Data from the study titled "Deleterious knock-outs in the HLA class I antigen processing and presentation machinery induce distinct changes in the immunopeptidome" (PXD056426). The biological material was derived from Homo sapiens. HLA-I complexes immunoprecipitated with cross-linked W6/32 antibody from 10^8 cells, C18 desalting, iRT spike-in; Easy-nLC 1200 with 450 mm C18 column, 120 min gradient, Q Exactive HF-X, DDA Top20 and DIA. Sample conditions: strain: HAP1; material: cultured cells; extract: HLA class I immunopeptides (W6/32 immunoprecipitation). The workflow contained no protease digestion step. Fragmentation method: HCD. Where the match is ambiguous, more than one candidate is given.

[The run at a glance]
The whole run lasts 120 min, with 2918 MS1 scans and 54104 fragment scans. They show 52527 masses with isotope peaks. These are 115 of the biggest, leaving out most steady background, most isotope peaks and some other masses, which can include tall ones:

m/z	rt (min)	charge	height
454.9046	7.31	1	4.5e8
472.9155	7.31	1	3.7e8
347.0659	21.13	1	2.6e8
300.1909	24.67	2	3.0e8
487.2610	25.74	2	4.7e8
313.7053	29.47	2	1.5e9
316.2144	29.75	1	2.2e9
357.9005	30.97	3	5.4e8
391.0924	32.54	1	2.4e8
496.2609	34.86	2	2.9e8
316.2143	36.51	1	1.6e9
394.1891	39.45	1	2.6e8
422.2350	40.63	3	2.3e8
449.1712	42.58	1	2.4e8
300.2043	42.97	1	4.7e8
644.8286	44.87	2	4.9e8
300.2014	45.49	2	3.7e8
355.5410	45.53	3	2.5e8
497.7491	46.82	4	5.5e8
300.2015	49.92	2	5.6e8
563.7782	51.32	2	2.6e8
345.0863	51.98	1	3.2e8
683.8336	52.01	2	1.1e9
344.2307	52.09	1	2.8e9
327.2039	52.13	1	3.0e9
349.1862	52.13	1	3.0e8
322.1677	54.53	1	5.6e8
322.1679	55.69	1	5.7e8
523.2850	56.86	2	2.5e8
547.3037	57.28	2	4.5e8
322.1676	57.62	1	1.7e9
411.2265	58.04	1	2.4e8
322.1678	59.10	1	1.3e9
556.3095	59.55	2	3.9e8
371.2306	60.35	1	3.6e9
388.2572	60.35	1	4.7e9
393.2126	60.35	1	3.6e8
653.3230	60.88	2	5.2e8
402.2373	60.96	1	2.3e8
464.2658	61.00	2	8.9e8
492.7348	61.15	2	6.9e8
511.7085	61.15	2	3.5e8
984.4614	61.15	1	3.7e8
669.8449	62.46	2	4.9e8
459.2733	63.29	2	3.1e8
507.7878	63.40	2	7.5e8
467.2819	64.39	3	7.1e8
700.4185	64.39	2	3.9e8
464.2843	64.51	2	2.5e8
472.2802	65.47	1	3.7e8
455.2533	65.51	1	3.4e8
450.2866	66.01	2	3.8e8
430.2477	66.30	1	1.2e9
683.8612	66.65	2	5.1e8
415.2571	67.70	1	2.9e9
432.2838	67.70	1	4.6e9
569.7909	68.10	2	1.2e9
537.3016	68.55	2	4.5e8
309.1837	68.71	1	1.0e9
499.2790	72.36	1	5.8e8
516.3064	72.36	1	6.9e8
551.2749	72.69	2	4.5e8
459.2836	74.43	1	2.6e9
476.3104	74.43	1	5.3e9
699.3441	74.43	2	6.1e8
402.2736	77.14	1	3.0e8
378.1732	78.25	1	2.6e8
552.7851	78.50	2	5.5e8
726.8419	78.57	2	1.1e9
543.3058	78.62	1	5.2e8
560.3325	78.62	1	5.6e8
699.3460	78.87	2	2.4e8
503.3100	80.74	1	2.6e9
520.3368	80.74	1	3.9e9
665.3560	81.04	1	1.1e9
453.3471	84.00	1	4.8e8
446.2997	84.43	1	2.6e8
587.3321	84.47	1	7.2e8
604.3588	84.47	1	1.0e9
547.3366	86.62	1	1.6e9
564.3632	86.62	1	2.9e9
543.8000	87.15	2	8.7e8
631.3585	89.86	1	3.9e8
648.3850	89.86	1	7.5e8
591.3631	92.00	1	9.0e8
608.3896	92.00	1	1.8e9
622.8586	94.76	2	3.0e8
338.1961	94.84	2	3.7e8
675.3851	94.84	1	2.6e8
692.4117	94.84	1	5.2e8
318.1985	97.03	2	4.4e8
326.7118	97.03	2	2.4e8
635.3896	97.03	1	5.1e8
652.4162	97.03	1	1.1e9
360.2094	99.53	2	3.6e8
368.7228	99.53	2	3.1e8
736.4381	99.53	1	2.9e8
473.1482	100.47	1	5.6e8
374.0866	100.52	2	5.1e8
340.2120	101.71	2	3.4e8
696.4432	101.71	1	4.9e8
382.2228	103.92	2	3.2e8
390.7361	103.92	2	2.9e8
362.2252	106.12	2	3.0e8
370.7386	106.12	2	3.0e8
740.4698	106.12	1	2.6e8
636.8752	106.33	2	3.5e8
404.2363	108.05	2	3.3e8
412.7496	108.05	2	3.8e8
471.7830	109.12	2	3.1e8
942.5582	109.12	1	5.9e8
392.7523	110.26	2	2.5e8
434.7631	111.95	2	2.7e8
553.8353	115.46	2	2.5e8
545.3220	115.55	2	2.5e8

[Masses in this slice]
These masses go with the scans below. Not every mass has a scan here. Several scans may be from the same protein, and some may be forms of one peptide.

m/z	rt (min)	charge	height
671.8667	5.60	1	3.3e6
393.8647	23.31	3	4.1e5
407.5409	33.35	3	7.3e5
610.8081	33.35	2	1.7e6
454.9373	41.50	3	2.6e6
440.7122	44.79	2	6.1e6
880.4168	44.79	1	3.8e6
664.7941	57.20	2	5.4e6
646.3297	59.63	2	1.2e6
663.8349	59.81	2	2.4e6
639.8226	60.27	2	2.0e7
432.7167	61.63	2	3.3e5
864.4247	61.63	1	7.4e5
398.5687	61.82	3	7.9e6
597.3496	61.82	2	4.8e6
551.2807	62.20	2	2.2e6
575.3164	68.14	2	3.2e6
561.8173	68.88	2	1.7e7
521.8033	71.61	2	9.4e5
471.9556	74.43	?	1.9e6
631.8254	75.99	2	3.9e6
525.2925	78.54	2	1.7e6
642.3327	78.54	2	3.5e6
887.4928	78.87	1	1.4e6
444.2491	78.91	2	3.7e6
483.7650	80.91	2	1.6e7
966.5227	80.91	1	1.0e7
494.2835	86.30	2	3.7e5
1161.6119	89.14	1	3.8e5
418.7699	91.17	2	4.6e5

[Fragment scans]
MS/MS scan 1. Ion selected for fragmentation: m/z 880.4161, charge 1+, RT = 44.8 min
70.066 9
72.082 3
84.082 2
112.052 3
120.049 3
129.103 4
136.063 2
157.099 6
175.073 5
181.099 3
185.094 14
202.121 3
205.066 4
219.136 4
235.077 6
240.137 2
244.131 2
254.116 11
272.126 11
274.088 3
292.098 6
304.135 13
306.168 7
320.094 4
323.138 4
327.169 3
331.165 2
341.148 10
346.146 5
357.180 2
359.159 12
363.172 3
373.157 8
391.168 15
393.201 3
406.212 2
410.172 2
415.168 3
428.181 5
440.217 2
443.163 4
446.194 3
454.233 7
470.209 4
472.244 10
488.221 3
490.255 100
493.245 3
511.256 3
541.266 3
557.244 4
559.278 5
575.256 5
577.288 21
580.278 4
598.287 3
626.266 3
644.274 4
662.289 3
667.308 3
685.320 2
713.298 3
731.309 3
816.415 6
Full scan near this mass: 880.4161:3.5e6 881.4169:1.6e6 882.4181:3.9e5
Ion assignments: 219.136 y2 | 306.168 y3 | 393.201 y4 | 490.255 y5 | 577.288 y6 | 157.099 b2 | 304.135 b3 | 391.168 b4 | 488.221 b5 | 575.256 b6 | 662.289 b7 | 472.244 y5-H2O | 559.278 y6-H2O | 240.137 b3-CH4SO | 327.169 b4-CH4SO | 373.157 b4-H2O | 470.209 b5-H2O | 511.256 b6-CH4SO | 557.244 b6-H2O | 598.287 b7-CH4SO | 644.274 b7-H2O | 685.320 b8-CH4SO | 731.309 b8-H2O | 129.103 a2 | 363.172 a4 | 816.415 precursor-CH4SO | 175.073 internal SS | 185.094 internal SP | 205.066 internal GM[+15.9949] | 235.077 internal M[+15.9949]S | 254.116 internal SPS-H2O | 272.126 internal SPS | 274.088 internal GM[+15.9949]S-H2O | 292.098 internal GM[+15.9949]S | 359.159 internal SPSS | 70.066 imm P | 72.082 imm V
Best candidate: VGM[+15.9949]SPSSSL, firm, 99%
Protein: Kinesin-like protein KIF1A (KIF1A, Q12756)

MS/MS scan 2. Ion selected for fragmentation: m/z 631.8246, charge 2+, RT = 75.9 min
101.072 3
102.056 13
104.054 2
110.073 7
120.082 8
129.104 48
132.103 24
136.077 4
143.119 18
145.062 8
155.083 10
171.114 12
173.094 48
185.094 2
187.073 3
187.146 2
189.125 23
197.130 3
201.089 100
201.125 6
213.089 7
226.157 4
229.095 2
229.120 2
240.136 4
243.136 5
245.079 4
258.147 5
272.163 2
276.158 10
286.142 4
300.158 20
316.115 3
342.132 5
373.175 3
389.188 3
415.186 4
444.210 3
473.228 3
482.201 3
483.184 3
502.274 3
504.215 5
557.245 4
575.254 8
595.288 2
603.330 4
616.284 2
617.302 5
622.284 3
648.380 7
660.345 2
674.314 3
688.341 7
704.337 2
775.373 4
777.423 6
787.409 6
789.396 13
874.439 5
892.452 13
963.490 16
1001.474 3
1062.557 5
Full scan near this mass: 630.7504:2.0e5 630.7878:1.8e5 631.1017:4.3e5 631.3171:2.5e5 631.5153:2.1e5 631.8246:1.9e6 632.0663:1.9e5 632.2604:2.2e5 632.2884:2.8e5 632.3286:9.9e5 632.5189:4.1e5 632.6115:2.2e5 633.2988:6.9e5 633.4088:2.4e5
Ion assignments: 132.103 y1 | 189.125 y2 | 276.158 y3 | 648.380 y6 | 777.423 y7 | 892.452 y8 | 963.490 y9 | 1062.557 y10 | 201.089 b2 | 300.158 b3 | 171.114 y2-H2O | 258.147 y3-H2O | 502.274 y5-H2O | 874.439 y8-H2O | 173.094 a2 | 272.163 a3 | 145.062 internal SG | 187.073 internal AD | 201.125 internal LS | 229.120 internal EV | 245.079 internal DE | 286.142 internal VAD | 316.115 internal ADE | 373.175 internal DEK | 389.188 internal EKM | 415.186 internal EVAD | 444.210 internal ADEK | 504.215 internal DEKM | 102.056 imm E | 104.054 imm M
Best candidate: AEVADEKMLSGL, firm, 99%
Protein: Condensin complex subunit 2 (NCAPH, Q15003)

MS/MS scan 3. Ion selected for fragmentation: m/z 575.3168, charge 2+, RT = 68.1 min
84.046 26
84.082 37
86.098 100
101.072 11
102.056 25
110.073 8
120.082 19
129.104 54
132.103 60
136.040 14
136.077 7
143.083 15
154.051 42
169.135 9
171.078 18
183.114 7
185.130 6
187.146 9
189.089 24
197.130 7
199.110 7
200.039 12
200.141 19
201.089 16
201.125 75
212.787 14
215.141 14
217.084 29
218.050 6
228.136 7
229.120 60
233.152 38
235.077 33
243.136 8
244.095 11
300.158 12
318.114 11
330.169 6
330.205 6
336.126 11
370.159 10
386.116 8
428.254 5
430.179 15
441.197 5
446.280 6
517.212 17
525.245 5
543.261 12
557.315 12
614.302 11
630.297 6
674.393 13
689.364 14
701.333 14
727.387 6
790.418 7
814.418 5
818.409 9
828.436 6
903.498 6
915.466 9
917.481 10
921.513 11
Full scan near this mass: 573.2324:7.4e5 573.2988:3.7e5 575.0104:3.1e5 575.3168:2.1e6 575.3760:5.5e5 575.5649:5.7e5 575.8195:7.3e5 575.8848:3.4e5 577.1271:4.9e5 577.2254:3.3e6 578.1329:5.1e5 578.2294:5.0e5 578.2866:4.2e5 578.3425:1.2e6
Ion assignments: 132.103 y1 | 233.152 y2 | 921.513 y8 | 229.120 b2 | 300.158 b3 | 428.254 b4 | 674.393 b6 | 917.481 b8 | 215.141 y2-H2O | 330.169 y3-H2O | 903.498 y8-H2O | 557.315 b5-H2O | 201.125 a2 | 446.280 internal AKFV | 84.046 imm E-H2O | 84.082 imm K-NH3 | 86.098 imm L/I | 101.072 imm Q | 102.056 imm E | 120.082 imm F
Best candidate: VEAKFVQDTL, firm, 99%
Protein: Trafficking protein particle complex subunit 3 (TRAPPC3, O43617)

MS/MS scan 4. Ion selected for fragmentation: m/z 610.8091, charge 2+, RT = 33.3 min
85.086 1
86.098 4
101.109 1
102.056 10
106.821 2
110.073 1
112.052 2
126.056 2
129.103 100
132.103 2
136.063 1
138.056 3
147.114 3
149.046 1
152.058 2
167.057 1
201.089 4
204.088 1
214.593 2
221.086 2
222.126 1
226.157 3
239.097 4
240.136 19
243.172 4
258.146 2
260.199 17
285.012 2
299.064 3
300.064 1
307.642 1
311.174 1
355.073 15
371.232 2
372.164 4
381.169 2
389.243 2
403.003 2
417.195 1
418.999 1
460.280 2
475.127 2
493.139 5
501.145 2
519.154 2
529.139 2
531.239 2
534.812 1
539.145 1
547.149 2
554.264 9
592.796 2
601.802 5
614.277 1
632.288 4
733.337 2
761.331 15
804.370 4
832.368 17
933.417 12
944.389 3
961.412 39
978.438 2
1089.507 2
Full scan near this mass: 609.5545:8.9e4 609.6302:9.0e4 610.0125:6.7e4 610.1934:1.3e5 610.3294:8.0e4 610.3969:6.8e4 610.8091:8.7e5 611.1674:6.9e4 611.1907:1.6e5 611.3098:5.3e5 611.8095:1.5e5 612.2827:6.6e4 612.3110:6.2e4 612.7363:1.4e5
Ion assignments: 132.103 y1 | 260.199 y2 | 389.243 y3 | 460.280 y4 | 417.195 b3 | 531.239 b4 | 632.288 b5 | 761.331 b6 | 381.169 b6^2 | 832.368 b7 | 961.412 b8 | 1089.507 b9 | 243.172 y2-NH3 | 371.232 y3-H2O | 614.277 b5-H2O | 307.642 b5-H2O^2 | 372.164 b6-H2O^2 | 944.389 b8-NH3 | 733.337 a6 | 804.370 a7 | 933.417 a8 | 601.802 precursor-H2O^2 | 86.098 imm L/I | 101.109 imm K | 102.056 imm E
Best candidate: REMNTEAEKL, firm, 99%
Protein: Protein lin-9 homolog (LIN9, Q5TKA1)

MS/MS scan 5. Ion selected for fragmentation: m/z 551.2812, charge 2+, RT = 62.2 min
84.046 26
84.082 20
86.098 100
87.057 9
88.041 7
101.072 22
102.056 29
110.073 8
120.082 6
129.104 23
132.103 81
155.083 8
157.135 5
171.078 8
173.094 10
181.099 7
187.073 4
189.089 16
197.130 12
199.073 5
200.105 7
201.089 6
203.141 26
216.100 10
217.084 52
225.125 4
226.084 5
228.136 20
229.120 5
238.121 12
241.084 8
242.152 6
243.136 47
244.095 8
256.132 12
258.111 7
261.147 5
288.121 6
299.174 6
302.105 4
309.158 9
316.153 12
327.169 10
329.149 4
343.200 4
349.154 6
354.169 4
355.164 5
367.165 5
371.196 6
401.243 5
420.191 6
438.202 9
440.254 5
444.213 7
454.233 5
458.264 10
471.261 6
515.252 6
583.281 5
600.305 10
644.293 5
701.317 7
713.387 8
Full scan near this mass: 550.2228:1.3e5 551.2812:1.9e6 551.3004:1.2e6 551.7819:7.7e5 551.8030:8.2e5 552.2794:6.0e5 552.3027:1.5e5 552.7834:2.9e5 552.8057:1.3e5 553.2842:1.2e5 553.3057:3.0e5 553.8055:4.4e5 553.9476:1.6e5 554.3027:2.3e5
Ion assignments: 132.103 y1 | 203.141 y2 | 401.243 y4 | 458.264 y5 | 217.084 b2 | 316.153 b3 | 444.213 b4 | 515.252 b5 | 644.293 b6 | 701.317 b7 | 440.254 y5-H2O | 199.073 b2-H2O | 189.089 a2 | 155.083 internal GP | 173.094 internal TA | 187.073 internal EG | 200.105 internal QA | 201.089 internal AE | 228.136 internal VQ | 229.120 internal EV | 238.121 internal GPT-H2O | 256.132 internal GPT | 258.111 internal AEG | 299.174 internal VQA | 327.169 internal GPTA | 329.149 internal QAE | 355.164 internal AEGP | 84.046 imm E-H2O | 86.098 imm L/I | 101.072 imm Q | 102.056 imm E
Best candidate: SEVQAEGPTAL, firm, 99%
Protein: Protein phosphatase 1 regulatory subunit 26 (PPP1R26, Q5T8A7)

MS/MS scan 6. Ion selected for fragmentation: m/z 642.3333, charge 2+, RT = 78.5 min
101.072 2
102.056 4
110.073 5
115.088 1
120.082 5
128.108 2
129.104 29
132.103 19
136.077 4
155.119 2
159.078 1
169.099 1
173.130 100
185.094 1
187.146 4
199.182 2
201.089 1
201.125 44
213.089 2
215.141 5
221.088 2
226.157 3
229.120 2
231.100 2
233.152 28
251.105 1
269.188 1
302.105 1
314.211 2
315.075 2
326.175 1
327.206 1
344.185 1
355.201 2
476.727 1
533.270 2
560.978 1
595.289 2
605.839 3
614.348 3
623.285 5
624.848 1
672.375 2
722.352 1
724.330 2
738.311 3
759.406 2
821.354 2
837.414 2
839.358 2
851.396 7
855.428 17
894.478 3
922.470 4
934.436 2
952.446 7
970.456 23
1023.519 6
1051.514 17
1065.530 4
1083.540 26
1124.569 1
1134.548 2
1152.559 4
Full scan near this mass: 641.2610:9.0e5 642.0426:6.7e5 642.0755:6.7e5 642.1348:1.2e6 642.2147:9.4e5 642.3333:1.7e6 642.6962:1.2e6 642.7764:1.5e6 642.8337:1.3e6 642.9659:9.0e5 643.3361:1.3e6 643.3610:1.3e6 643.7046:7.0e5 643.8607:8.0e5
Ion assignments: 132.103 y1 | 233.152 y2 | 855.428 y7 | 970.456 y8 | 1083.540 y9 | 201.125 b2 | 314.211 b3 | 672.375 b6 | 759.406 b7 | 922.470 b8 | 1051.514 b9 | 1152.559 b10 | 215.141 y2-H2O | 344.185 y3-H2O | 837.414 y7-H2O | 952.446 y8-H2O | 476.727 y8-H2O^2 | 1065.530 y9-H2O | 533.270 y9-H2O^2 | 1134.548 b10-H2O | 173.130 a2 | 894.478 a8 | 1023.519 a9 | 1124.569 a10 | 213.089 internal ET-H2O | 229.120 internal LD | 231.100 internal ET | 251.105 internal SY | 102.056 imm E | 136.077 imm Y
Best candidate: SLLDSRSYETL, firm, 99%
Protein: ER membrane protein complex subunit 8 (EMC8, O43402)

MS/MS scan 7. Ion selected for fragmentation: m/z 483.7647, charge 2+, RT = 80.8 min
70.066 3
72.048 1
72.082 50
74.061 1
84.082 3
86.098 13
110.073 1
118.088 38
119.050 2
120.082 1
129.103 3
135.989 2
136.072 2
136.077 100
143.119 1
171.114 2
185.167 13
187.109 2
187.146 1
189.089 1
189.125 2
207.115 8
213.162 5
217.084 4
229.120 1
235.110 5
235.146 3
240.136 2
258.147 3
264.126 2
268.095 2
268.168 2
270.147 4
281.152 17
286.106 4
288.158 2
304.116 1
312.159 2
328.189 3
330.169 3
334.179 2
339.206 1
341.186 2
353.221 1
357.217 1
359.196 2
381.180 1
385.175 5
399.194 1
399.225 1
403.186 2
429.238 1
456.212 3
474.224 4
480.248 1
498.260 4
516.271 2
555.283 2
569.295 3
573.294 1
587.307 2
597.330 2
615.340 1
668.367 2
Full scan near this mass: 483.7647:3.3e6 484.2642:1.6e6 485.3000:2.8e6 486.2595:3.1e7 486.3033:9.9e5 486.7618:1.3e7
Ion assignments: 118.088 y1 | 281.152 y2 | 213.162 b2 | 328.189 b3 | 429.238 b4 | 516.271 b5 | 615.340 b6 | 334.179 y3-H2O | 498.260 b5-H2O | 597.330 b6-H2O | 668.367 b7-H2O | 185.167 a2 | 143.119 internal VA-CO | 171.114 internal VA | 187.109 internal SV | 189.089 internal TS | 207.115 internal AY-CO | 217.084 internal DT | 229.120 internal LD | 235.110 internal AY | 240.136 internal SVA-H2O | 258.147 internal SVA | 270.147 internal TSV-H2O | 286.106 internal DTS-H2O | 288.158 internal TSV | 304.116 internal DTS | 312.159 internal LDT-H2O | 330.169 internal LDT | 359.196 internal TSVA | 403.186 internal DTSV | 72.082 imm V | 74.061 imm T | 86.098 imm L/I | 136.077 imm Y
Best candidate: VLDTSVAYV, firm, 99%
Protein: Kinesin-like protein KIF1A (KIF1A, Q12756)

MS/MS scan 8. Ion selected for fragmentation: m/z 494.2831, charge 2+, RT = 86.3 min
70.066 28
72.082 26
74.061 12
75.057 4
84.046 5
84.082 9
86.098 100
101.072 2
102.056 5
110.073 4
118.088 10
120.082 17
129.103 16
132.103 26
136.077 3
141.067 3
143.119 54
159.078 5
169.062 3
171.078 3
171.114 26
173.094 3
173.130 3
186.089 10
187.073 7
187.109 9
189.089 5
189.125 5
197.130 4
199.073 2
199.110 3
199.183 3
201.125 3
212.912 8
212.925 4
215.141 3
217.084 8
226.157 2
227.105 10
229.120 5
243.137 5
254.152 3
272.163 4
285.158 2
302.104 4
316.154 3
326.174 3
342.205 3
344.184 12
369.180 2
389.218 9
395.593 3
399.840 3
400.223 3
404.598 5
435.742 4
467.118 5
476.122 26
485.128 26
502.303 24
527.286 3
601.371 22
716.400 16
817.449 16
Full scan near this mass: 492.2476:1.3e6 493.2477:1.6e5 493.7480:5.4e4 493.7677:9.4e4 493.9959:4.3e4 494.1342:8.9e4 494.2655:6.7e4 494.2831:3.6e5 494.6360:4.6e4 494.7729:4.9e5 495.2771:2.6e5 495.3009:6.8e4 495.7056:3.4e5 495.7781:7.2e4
Ion assignments: 118.088 y1 | 389.218 y3 | 502.303 y4 | 601.371 y5 | 716.400 y6 | 817.449 y7 | 171.114 b2 | 272.163 b3 | 435.742 b8^2 | 400.223 y7-H2O^2 | 254.152 b3-H2O | 369.180 b4-H2O | 143.119 a2 | 189.089 internal TD-CO | 197.130 internal LT-H2O | 199.073 internal TD-H2O | 215.141 internal LT | 217.084 internal TD | 316.154 internal TDV | 72.082 imm V | 74.061 imm T | 86.098 imm L/I
Best candidate: GLTDVIRDV, firm, 99%
Protein: F-box/LRR-repeat protein 18 (FBXL18, Q96ME1)

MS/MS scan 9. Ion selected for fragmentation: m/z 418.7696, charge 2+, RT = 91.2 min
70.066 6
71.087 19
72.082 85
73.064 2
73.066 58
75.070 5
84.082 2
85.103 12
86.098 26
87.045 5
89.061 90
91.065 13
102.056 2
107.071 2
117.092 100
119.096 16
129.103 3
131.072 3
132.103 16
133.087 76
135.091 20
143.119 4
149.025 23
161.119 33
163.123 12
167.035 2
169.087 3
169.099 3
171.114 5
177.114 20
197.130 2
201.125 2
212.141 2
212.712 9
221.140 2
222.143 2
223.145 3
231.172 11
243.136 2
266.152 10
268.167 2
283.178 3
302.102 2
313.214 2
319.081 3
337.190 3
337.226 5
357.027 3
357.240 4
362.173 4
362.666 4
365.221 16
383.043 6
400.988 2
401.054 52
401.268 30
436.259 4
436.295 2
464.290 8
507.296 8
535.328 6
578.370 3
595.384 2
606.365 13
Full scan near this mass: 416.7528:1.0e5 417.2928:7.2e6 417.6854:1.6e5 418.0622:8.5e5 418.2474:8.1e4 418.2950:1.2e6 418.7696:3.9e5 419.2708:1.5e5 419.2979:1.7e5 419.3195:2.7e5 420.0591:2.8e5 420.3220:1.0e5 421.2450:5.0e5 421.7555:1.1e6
Ion assignments: 132.103 y1 | 231.172 y2 | 595.384 y6 | 171.114 b2 | 436.259 b5 | 507.296 b6 | 606.365 b7 | 143.119 a2 | 578.370 a7 | 266.152 internal APP | 268.167 internal PAV | 337.190 internal AAPP | 365.221 internal PPAV | 464.290 internal PPAVV | 70.066 imm P | 72.082 imm V | 86.098 imm L/I
Best candidate: VAAPPAVVL, firm, 99%
Protein: StAR-related lipid transfer protein 8 (STARD8, Q92502)

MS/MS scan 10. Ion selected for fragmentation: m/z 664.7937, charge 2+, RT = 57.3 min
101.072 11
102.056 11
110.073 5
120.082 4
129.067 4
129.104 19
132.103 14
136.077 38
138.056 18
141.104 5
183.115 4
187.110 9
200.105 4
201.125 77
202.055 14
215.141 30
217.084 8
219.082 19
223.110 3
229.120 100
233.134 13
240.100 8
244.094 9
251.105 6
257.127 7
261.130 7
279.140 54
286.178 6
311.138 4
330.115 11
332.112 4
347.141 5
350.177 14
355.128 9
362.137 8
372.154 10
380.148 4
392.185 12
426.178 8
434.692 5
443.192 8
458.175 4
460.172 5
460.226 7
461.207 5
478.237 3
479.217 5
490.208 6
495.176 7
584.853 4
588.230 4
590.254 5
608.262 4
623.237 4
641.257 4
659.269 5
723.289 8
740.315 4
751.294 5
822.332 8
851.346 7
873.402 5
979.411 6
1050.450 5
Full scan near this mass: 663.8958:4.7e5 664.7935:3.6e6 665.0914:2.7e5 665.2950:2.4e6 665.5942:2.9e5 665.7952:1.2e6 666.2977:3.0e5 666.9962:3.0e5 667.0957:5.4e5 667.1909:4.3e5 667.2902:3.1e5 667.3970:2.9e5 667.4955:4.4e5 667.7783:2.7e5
Ion assignments: 132.103 y1 | 279.140 y2 | 350.177 y3 | 478.237 y4 | 229.120 b2 | 392.185 b3 | 479.217 b4 | 608.262 b5 | 723.289 b6 | 851.346 b7 | 979.411 b8 | 1050.450 b9 | 215.141 y2-CH4SO | 261.130 y2-H2O | 286.178 y3-CH4SO | 460.226 y4-H2O | 873.402 y8-CH4SO | 461.207 b4-H2O | 590.254 b5-H2O | 201.125 a2 | 200.105 internal QA | 217.084 internal SE | 219.082 internal AM[+15.9949] | 223.110 internal YS-CO | 244.094 internal DQ | 251.105 internal YS | 257.127 internal QQ | 332.112 internal SED | 347.141 internal QAM[+15.9949] | 362.137 internal EYS-H2O | 372.154 internal DQQ | 380.148 internal EYS | 443.192 internal DQQA | 460.172 internal SEDQ | 495.176 internal YSED | 101.072 imm Q | 102.056 imm E | 136.077 imm Y
Best candidate: VEYSEDQQAM[+15.9949]L, firm, 99%
Protein: Kinesin-like protein KIF1A (KIF1A, Q12756)

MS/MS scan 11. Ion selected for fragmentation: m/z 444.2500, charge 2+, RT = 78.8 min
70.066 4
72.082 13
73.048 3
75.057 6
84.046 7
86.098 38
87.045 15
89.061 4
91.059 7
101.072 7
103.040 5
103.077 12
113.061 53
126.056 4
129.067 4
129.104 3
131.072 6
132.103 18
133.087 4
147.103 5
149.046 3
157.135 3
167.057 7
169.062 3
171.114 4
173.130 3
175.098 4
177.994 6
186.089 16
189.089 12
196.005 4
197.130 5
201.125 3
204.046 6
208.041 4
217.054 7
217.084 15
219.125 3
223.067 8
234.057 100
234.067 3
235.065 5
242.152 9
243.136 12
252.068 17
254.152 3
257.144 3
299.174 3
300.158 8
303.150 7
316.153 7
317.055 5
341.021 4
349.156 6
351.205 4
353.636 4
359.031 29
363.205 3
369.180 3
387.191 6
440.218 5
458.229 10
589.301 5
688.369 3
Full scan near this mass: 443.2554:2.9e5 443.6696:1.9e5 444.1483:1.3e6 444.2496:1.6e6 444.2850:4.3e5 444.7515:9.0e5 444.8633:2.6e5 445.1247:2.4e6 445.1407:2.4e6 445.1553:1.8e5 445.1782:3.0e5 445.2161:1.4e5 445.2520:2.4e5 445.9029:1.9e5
Ion assignments: 132.103 y1 | 217.084 b2 | 316.153 b3 | 387.191 b4 | 458.229 b5 | 242.152 y2-H2O | 243.136 y2-NH3 | 299.174 y3-H2O | 300.158 y3-NH3 | 369.180 b4-H2O | 440.218 b5-H2O | 189.089 a2 | 72.082 imm V | 84.046 imm E-H2O | 86.098 imm L/I | 101.072 imm Q
Best candidate: SEVAAIGQL, firm, 99%
Protein: F-box/LRR-repeat protein 18 (FBXL18, Q96ME1)

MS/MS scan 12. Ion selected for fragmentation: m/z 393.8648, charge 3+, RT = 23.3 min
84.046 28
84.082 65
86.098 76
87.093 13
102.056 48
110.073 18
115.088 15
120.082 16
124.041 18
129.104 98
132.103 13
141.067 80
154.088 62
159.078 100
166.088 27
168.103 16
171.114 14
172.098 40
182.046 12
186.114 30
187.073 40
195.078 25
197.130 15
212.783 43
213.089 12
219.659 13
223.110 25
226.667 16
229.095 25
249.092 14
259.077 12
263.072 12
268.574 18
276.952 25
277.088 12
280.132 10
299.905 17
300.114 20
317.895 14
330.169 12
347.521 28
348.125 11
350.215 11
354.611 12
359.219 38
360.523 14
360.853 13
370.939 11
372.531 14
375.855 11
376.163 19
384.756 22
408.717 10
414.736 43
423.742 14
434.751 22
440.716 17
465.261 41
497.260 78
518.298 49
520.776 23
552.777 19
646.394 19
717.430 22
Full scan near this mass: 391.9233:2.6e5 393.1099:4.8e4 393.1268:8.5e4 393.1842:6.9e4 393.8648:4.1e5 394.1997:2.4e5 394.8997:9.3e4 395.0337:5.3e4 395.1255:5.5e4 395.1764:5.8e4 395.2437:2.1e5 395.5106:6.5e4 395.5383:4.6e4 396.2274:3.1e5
Ion assignments: 132.103 y1 | 518.298 y4 | 646.394 y5 | 717.430 y6 | 359.219 y6^2 | 423.742 y7^2 | 497.260 y8^2 | 187.073 b2 | 350.215 y6-H2O^2 | 414.736 y7-H2O^2 | 465.261 y8-CH4SO^2 | 552.777 y9-H2O^2 | 159.078 a2 | 372.531 precursor-CH4SO^3 | 348.125 internal M[+15.9949]EA | 84.046 imm E-H2O | 84.082 imm K-NH3 | 86.098 imm L/I | 102.056 imm E
Best candidate: GEM[+15.9949]EAKTREL, firm, 99%
Protein: Regulator of nonsense transcripts 3A (UPF3A, Q9H1J1)

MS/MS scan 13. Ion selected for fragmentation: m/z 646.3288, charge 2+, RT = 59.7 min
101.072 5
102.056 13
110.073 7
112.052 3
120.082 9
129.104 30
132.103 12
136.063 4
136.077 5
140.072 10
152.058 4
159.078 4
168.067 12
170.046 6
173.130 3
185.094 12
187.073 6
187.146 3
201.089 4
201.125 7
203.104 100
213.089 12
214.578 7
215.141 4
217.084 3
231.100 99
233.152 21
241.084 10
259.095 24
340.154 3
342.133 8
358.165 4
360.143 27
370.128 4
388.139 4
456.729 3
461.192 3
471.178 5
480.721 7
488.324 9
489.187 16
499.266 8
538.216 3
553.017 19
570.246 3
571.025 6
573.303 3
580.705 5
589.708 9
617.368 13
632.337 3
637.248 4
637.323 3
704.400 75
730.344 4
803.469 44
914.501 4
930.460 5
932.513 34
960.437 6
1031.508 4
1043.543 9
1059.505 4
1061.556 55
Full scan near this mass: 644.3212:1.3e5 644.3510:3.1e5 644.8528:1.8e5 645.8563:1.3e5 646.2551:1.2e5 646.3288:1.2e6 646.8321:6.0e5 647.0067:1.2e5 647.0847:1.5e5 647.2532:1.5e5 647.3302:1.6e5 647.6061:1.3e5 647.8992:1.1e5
Ion assignments: 132.103 y1 | 233.152 y2 | 488.324 y4 | 617.368 y5 | 704.400 y6 | 803.469 y7 | 932.513 y8 | 1061.556 y9 | 231.100 b2 | 360.143 b3 | 489.187 b4 | 960.437 b8 | 480.721 b8^2 | 1059.505 b9 | 215.141 y2-H2O | 914.501 y8-H2O | 1043.543 y9-H2O | 213.089 b2-H2O | 342.133 b3-H2O | 471.178 b4-H2O | 570.246 b5-H2O | 203.104 a2 | 461.192 a4 | 1031.508 a9 | 637.323 precursor-H2O^2 | 173.130 internal VT-CO | 201.125 internal VT | 217.084 internal SE | 241.084 internal EE-H2O | 259.095 internal EE | 340.154 internal EEV-H2O | 358.165 internal EEV | 370.128 internal EEE-H2O | 388.139 internal EEE | 102.056 imm E
Best candidate: TEEEVSERVTL, firm, 99%
Protein: Protein odr-4 homolog (ODR4, Q5SWX8)

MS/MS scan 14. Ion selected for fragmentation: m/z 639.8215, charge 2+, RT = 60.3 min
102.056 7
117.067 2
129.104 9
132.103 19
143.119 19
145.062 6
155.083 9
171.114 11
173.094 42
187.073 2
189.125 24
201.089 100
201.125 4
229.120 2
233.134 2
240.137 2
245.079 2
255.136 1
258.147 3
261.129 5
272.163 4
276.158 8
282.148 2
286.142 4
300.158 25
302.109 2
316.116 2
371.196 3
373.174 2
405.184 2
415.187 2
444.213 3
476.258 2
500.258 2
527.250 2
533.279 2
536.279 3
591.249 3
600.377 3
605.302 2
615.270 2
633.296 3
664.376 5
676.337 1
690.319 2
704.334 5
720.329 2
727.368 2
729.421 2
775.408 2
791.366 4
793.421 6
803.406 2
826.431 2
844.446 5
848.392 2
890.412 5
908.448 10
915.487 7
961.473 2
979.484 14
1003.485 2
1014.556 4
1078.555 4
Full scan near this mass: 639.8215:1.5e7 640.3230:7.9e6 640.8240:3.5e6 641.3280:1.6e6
Relative to scan 2, the neutral mass is about 15.99 Da heavier. Shared peaks include scan 2's b2, b3, y1, y2 and y3. Moved by the same mass: that scan's y6 to 664.376, y7 to 793.421, y8 to 908.448, y9 to 979.484, y10 to 1078.555.
Ion assignments: 132.103 y1 | 189.125 y2 | 276.158 y3 | 536.279 y5 | 664.376 y6 | 793.421 y7 | 908.448 y8 | 979.484 y9 | 1078.555 y10 | 201.089 b2 | 300.158 b3 | 371.196 b4 | 615.270 b6 | 1003.485 b9 | 171.114 y2-H2O | 258.147 y3-H2O | 600.377 y6-CH4SO | 729.421 y7-CH4SO | 775.408 y7-H2O | 844.446 y8-CH4SO | 915.487 y9-CH4SO | 961.473 y9-H2O | 1014.556 y10-CH4SO | 282.148 b3-H2O | 173.094 a2 | 272.163 a3 | 117.067 internal SG-CO | 145.062 internal SG | 187.073 internal AD | 201.125 internal LS | 229.120 internal EV | 233.134 internal M[+15.9949]L-CO | 245.079 internal DE | 261.129 internal M[+15.9949]L | 286.142 internal VAD | 316.116 internal ADE | 373.174 internal DEK | 405.184 internal EKM[+15.9949] | 415.187 internal EVAD | 444.213 internal ADEK | 476.258 internal KM[+15.9949]LS | 102.056 imm E
Best candidate: AEVADEKM[+15.9949]LSGL, firm, 99%
Protein: Condensin complex subunit 2 (NCAPH, Q15003)

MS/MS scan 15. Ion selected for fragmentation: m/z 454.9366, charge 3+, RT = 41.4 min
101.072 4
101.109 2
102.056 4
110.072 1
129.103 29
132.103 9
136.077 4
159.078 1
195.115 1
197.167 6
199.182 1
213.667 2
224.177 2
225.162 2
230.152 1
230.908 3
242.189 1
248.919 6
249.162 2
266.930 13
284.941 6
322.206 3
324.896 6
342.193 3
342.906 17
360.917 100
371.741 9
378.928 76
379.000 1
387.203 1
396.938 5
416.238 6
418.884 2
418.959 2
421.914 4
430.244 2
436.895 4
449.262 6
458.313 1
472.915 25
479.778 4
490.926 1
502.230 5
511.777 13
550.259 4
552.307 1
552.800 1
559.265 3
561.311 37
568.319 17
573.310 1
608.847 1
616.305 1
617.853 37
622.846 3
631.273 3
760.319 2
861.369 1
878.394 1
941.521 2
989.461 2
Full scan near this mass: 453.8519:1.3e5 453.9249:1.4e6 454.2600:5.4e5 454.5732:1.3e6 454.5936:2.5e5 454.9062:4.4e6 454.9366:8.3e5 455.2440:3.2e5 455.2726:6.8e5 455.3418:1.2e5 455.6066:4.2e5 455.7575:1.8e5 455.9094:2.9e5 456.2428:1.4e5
Ion assignments: 458.313 y4 | 371.741 y6^2 | 479.778 y8^2 | 561.311 y9^2 | 617.853 y10^2 | 242.189 b2 | 941.521 y8-NH3 | 552.307 y9-H2O^2 | 552.800 y9-NH3^2 | 608.847 y10-H2O^2 | 224.177 b2-H2O | 225.162 b2-NH3 | 101.109 a1 | 449.262 precursor-NH3^3 | 101.072 imm Q | 102.056 imm E | 136.077 imm Y
Best candidate: KLYSEQRAIRV, firm, 99%
Protein: Syntaxin-18 (STX18, Q9P2W9)

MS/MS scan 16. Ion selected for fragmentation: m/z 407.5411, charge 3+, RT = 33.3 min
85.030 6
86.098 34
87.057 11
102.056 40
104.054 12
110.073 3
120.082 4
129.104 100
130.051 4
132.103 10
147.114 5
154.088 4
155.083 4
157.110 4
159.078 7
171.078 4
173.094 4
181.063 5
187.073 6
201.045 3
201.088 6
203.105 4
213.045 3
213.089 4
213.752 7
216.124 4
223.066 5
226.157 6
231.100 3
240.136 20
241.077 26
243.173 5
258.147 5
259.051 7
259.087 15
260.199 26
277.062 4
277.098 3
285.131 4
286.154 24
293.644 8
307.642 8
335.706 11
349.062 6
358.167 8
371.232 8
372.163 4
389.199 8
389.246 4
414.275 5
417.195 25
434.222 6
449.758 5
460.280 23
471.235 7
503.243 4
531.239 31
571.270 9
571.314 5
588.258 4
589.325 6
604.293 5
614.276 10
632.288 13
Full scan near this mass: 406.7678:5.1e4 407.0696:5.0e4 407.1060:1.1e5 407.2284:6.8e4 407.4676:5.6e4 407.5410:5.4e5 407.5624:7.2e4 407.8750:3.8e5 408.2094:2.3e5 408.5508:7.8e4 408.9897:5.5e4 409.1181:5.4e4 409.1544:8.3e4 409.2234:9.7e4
The same neutral mass as scan 4, in a different charge state and at about the same time. Recurring here: that scan's b3, b4, b5, y1, y2, y3 and y4.
Ion assignments: 132.103 y1 | 260.199 y2 | 389.246 y3 | 460.280 y4 | 589.325 y5 | 286.154 b2 | 417.195 b3 | 531.239 b4 | 632.288 b5 | 243.173 y2-NH3 | 371.232 y3-H2O | 571.314 y5-H2O | 614.276 b5-H2O | 307.642 b5-H2O^2 | 372.163 b6-H2O^2 | 389.199 a3 | 503.243 a4 | 604.293 a5 | 86.098 imm L/I | 87.057 imm N | 102.056 imm E | 104.054 imm M
Best candidate: REMNTEAEKL, firm, 99%
Protein: Protein lin-9 homolog (LIN9, Q5TKA1)

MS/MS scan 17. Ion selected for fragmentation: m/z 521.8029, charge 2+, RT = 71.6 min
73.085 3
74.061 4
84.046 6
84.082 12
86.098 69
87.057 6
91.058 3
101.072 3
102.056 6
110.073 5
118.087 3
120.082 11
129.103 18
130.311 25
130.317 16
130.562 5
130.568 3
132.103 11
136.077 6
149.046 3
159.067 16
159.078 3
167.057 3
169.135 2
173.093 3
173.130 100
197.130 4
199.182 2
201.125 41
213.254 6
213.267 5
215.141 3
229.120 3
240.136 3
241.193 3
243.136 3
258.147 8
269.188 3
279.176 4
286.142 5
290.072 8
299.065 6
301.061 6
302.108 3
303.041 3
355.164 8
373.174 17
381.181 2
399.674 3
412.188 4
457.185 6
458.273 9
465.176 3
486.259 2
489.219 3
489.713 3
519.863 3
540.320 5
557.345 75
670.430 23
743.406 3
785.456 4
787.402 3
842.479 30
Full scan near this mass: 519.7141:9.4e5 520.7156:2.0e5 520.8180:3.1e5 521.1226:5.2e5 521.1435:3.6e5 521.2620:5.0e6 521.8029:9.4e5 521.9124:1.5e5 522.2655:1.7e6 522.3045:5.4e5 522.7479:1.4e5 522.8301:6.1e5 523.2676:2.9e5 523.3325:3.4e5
Ion assignments: 118.087 y1 | 557.345 y5 | 279.176 y5^2 | 670.430 y6 | 785.456 y7 | 842.479 y8 | 201.125 b2 | 258.147 b3 | 373.174 b4 | 486.259 b5 | 540.320 y5-NH3 | 240.136 b3-H2O | 355.164 b4-H2O | 173.130 a2 | 169.135 internal PV-CO | 197.130 internal PV | 229.120 internal DI | 286.142 internal LGD | 86.098 imm L/I
Best candidate: SLGDIPVSRV, firm, 99%
Protein: ADP-ribosylation factor-binding protein GGA2 (GGA2, Q9UJY4)

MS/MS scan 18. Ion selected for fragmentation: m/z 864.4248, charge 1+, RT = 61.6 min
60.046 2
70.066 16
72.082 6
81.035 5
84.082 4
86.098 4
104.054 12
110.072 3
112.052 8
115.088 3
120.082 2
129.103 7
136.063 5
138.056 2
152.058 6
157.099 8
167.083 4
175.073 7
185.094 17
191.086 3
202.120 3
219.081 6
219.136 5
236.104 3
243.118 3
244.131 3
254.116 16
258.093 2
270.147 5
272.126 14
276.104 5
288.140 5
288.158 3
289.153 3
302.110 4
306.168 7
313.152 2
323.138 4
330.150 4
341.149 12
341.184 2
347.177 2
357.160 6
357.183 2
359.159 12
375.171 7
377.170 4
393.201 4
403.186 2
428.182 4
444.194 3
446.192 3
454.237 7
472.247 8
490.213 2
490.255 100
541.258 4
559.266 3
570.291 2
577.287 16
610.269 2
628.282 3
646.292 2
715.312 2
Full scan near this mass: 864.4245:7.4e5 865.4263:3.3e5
Against scan 1, the neutral mass is about 15.99 Da lighter. Recurring here: scan 1's b2, y2, y3, y4, y5 and y6. Moved by the same mass: scan 1's b3 to 288.140, b4 to 375.171, b7 to 646.292.
Ion assignments: 219.136 y2 | 306.168 y3 | 393.201 y4 | 490.255 y5 | 577.287 y6 | 157.099 b2 | 288.140 b3 | 375.171 b4 | 646.292 b7 | 288.158 y3-H2O | 472.247 y5-H2O | 357.160 b4-H2O | 628.282 b7-H2O | 715.312 b8-H2O | 129.103 a2 | 347.177 a4 | 167.083 internal SP-H2O | 175.073 internal SS | 185.094 internal SP | 191.086 internal MS-CO | 219.081 internal MS | 254.116 internal SPS-H2O | 258.093 internal GMS-H2O | 272.126 internal SPS | 276.104 internal GMS | 359.159 internal SPSS | 60.046 imm S | 70.066 imm P | 72.082 imm V | 86.098 imm L/I | 104.054 imm M
Best candidate: VGMSPSSSL, firm, 99%
Protein: Kinesin-like protein KIF1A (KIF1A, Q12756)

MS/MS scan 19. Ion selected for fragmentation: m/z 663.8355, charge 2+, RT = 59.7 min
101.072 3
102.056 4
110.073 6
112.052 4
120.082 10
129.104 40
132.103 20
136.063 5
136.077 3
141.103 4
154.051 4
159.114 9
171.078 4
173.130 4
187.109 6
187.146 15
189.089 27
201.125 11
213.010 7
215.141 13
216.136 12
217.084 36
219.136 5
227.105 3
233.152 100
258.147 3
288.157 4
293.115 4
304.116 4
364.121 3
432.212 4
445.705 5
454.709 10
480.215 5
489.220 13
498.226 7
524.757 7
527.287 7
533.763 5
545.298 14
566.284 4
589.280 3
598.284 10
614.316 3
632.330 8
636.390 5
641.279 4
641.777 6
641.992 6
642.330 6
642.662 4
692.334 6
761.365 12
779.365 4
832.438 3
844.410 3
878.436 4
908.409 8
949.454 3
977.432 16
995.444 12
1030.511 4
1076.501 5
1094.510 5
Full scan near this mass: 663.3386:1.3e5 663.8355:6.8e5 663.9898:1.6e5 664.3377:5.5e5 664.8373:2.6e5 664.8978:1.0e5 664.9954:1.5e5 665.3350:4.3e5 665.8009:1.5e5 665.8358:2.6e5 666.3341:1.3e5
Ion assignments: 132.103 y1 | 233.152 y2 | 566.284 y5 | 217.084 b2 | 304.116 b3 | 432.212 b4 | 545.298 b5 | 632.330 b6 | 908.409 b8 | 454.709 b8^2 | 995.444 b9 | 498.226 b9^2 | 1094.510 b10 | 598.284 b11^2 | 215.141 y2-H2O | 527.287 b5-H2O | 614.316 b6-H2O | 844.410 b8-CH4SO | 445.705 b8-H2O^2 | 977.432 b9-H2O | 489.220 b9-H2O^2 | 1030.511 b10-CH4SO | 1076.501 b10-H2O | 589.280 b11-H2O^2 | 189.089 a2 | 159.114 internal SV-CO | 173.130 internal LS-CO | 187.109 internal SV | 201.125 internal LS | 216.136 internal SK | 288.157 internal SVT | 364.121 internal SEM[+15.9949] | 102.056 imm E
Best candidate: SESKLSEM[+15.9949]SVTL, firm, 99%
Protein: Kinesin-like protein KIF1A (KIF1A, Q12756)

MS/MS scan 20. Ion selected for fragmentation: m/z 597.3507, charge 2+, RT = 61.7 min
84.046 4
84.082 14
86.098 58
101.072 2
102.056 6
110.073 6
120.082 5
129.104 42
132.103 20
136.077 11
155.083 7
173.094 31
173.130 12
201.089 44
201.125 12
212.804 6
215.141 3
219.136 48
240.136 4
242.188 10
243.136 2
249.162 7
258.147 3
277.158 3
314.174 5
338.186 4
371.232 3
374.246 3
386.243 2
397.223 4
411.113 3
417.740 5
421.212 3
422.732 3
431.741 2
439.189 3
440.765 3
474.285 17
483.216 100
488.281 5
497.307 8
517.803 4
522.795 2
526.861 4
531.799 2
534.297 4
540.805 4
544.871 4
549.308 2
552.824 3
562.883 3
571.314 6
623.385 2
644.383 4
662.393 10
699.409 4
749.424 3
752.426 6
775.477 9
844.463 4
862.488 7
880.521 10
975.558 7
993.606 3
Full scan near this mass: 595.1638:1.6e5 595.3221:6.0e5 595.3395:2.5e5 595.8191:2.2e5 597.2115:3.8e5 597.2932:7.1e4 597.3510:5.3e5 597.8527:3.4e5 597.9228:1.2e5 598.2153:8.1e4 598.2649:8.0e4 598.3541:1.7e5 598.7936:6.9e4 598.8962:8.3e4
Ion assignments: 132.103 y1 | 219.136 y2 | 623.385 y5 | 752.426 y6 | 880.521 y7 | 440.765 y7^2 | 993.606 y8 | 497.307 y8^2 | 201.089 b2 | 314.174 b3 | 571.314 b5 | 699.409 b6 | 431.741 b7^2 | 975.558 b8 | 488.281 b8^2 | 531.799 b9^2 | 201.125 y2-H2O | 552.824 y9-H2O^2 | 277.158 b5-H2O^2 | 844.463 b7-H2O | 422.732 b7-H2O^2 | 522.795 b9-H2O^2 | 173.094 a2 | 215.141 internal EL-CO | 240.136 internal KE-H2O | 242.188 internal LK | 243.136 internal EL | 258.147 internal KE | 371.232 internal ELK | 386.243 internal KEK | 421.212 internal EKY | 534.297 internal EKYI | 549.308 internal KEKY | 84.046 imm E-H2O | 84.082 imm K-NH3 | 86.098 imm L/I | 102.056 imm E | 136.077 imm Y
Best candidate: AELKEKYISL, firm, 99%
Protein: GRIP and coiled-coil domain-containing protein 1 (GCC1, Q96CN9)

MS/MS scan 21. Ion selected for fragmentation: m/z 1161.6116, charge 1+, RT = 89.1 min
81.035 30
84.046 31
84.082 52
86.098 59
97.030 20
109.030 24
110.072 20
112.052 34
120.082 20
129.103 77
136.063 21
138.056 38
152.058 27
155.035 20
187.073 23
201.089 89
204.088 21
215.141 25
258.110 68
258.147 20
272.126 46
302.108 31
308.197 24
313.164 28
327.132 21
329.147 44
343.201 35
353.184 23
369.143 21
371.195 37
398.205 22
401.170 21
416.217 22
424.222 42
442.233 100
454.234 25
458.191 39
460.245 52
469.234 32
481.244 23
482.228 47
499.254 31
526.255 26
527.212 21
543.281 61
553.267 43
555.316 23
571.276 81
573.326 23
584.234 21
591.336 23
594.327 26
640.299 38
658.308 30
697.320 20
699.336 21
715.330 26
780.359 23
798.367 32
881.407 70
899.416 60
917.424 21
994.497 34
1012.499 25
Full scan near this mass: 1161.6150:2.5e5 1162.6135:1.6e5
Ion assignments: 591.336 y6 | 201.089 b2 | 272.126 b3 | 401.170 b4 | 458.191 b5 | 571.276 b6 | 658.308 b7 | 715.330 b8 | 917.424 b10 | 573.326 y6-H2O | 553.267 b6-H2O | 640.299 b7-H2O | 697.320 b8-H2O | 798.367 b9-H2O | 899.416 b10-H2O | 1012.499 b11-H2O | 543.281 a6 | 258.110 internal AEG | 258.147 internal GLS | 371.195 internal AEGL | 84.046 imm E-H2O | 86.098 imm L/I
Best candidate: AEAEGLSGTTLL, firm, 99%
Protein: Prenylated Rab acceptor protein 1 (RABAC1, Q9UI14)

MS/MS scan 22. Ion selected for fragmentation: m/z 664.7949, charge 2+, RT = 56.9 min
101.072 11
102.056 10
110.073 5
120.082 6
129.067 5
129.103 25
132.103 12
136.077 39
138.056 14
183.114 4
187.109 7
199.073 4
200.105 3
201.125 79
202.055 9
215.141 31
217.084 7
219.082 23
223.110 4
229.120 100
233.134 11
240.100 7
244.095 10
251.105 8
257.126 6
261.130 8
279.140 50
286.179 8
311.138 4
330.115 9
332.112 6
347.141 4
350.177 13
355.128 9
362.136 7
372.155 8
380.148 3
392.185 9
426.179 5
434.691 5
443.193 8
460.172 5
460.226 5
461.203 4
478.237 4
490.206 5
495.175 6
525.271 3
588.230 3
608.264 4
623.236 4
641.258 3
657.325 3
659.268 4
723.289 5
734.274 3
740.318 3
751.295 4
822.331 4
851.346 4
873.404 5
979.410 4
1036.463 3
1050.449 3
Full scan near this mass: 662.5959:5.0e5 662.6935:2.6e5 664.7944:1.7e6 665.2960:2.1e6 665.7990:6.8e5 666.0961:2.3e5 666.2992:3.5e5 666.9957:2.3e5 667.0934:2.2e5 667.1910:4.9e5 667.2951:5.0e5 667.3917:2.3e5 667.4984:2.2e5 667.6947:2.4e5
Same precursor as scan 10 and at about the same time. Shared peaks include that scan's b6, b7, b8, b9, y1, y2, y3 and y4.
Ion assignments: 132.103 y1 | 279.140 y2 | 350.177 y3 | 478.237 y4 | 229.120 b2 | 392.185 b3 | 608.264 b5 | 723.289 b6 | 851.346 b7 | 979.410 b8 | 1050.449 b9 | 215.141 y2-CH4SO | 261.130 y2-H2O | 286.179 y3-CH4SO | 460.226 y4-H2O | 657.325 y6-CH4SO | 873.404 y8-CH4SO | 1036.463 y9-CH4SO | 461.203 b4-H2O | 201.125 a2 | 199.073 internal SE-H2O | 200.105 internal QA | 217.084 internal SE | 219.082 internal AM[+15.9949] | 223.110 internal YS-CO | 244.095 internal DQ | 251.105 internal YS | 257.126 internal QQ | 332.112 internal SED | 347.141 internal QAM[+15.9949] | 362.136 internal EYS-H2O | 372.155 internal DQQ | 380.148 internal EYS | 443.193 internal DQQA | 460.172 internal SEDQ | 495.175 internal YSED | 101.072 imm Q | 102.056 imm E | 136.077 imm Y
Best candidate: VEYSEDQQAM[+15.9949]L, firm, 99%
Protein: Kinesin-like protein KIF1A (KIF1A, Q12756)

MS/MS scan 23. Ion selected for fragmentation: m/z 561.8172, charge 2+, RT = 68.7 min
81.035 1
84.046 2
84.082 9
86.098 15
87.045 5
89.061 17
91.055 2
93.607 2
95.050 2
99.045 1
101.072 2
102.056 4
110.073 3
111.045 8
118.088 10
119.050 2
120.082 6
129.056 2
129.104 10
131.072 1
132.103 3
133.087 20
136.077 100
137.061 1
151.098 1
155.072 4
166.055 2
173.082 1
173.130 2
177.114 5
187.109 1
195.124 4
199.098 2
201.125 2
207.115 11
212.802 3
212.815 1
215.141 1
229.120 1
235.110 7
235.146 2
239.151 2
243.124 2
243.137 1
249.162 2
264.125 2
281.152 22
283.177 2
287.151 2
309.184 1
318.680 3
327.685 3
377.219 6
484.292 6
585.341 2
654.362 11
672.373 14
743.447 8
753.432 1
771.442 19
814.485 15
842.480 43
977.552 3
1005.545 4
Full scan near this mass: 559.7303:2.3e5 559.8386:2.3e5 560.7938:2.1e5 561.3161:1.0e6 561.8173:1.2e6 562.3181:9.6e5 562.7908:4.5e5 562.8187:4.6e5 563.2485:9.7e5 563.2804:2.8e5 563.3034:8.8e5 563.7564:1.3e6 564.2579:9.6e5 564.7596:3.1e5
Relative to scan 7, this peptide measures about 156.10 Da heavier. The peaks in common include scan 7's y1 and y2. Shifted by that mass: that scan's b3 to 484.292 (b4 here), b4 to 585.341 (b5 here), b5 to 672.373 (b6 here), b6 to 771.442 (b7 here).
Ion assignments: 118.088 y1 | 281.152 y2 | 484.292 b4 | 585.341 b5 | 672.373 b6 | 771.442 b7 | 842.480 b8 | 1005.545 b9 | 239.151 b2-NH3 | 654.362 b6-H2O | 327.685 b6-H2O^2 | 753.432 b7-H2O | 377.219 b7-H2O^2 | 743.447 a7 | 814.485 a8 | 977.552 a9 | 187.109 internal SV | 201.125 internal LD-CO | 207.115 internal AY-CO | 229.120 internal LD | 235.110 internal AY | 86.098 imm L/I | 136.077 imm Y
Best candidate: RVLDTSVAYV, firm, 99%
Protein: Kinesin-like protein KIF1A (KIF1A, Q12756)

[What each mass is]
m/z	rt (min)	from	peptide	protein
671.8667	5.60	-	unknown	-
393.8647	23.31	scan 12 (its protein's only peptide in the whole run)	GEM[+15.9949]EAKTREL	UPF3A (rests on one peptide)
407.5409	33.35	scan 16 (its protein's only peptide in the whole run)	REMNTEAEKL	LIN9 (rests on one peptide)
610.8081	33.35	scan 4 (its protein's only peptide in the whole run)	REMNTEAEKL	LIN9 (rests on one peptide)
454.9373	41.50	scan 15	KLYSEQRAIRV	STX18
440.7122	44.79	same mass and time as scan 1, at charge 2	VGM[+15.9949]SPSSSL	KIF1A
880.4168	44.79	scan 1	VGM[+15.9949]SPSSSL	KIF1A
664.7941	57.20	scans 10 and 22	VEYSEDQQAM[+15.9949]L	KIF1A
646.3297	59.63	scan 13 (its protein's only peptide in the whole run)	TEEEVSERVTL	ODR4 (rests on one peptide)
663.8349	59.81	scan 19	SESKLSEM[+15.9949]SVTL	KIF1A
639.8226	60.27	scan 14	AEVADEKM[+15.9949]LSGL	NCAPH
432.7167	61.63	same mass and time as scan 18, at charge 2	VGMSPSSSL	KIF1A
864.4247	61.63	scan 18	VGMSPSSSL	KIF1A
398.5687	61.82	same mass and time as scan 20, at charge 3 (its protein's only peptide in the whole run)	AELKEKYISL	GCC1 (rests on one peptide)
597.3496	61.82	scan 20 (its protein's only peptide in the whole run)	AELKEKYISL	GCC1 (rests on one peptide)
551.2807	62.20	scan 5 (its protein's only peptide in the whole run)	SEVQAEGPTAL	PPP1R26 (rests on one peptide)
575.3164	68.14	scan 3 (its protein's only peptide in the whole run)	VEAKFVQDTL	TRAPPC3 (rests on one peptide)
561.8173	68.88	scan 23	RVLDTSVAYV	KIF1A
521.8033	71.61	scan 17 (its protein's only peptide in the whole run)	SLGDIPVSRV	GGA2 (rests on one peptide)
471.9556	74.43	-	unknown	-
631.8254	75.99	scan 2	AEVADEKMLSGL	NCAPH
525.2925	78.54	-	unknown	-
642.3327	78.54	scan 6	SLLDSRSYETL	EMC8
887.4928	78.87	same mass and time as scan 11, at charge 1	SEVAAIGQL	FBXL18
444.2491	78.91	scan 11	SEVAAIGQL	FBXL18
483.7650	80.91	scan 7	VLDTSVAYV	KIF1A
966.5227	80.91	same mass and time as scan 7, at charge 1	VLDTSVAYV	KIF1A
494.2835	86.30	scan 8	GLTDVIRDV	FBXL18
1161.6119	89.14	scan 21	AEAEGLSGTTLL	RABAC1
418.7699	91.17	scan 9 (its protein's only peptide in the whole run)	VAAPPAVVL	STARD8 (rests on one peptide)

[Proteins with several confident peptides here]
- Scans 1, 7, 10, 18, 19, 22 and 23: 5 peptides of Kinesin-like protein KIF1A (KIF1A, Q12756). These scans cover residues 399-407, 1346-1355, 1477-1488 and 1626-1636 of its 1690 residues.
- Scans 8 and 11: 2 peptides of F-box/LRR-repeat protein 18 (FBXL18, Q96ME1). These scans cover residues 522-530 and 686-694 of its 718 residues.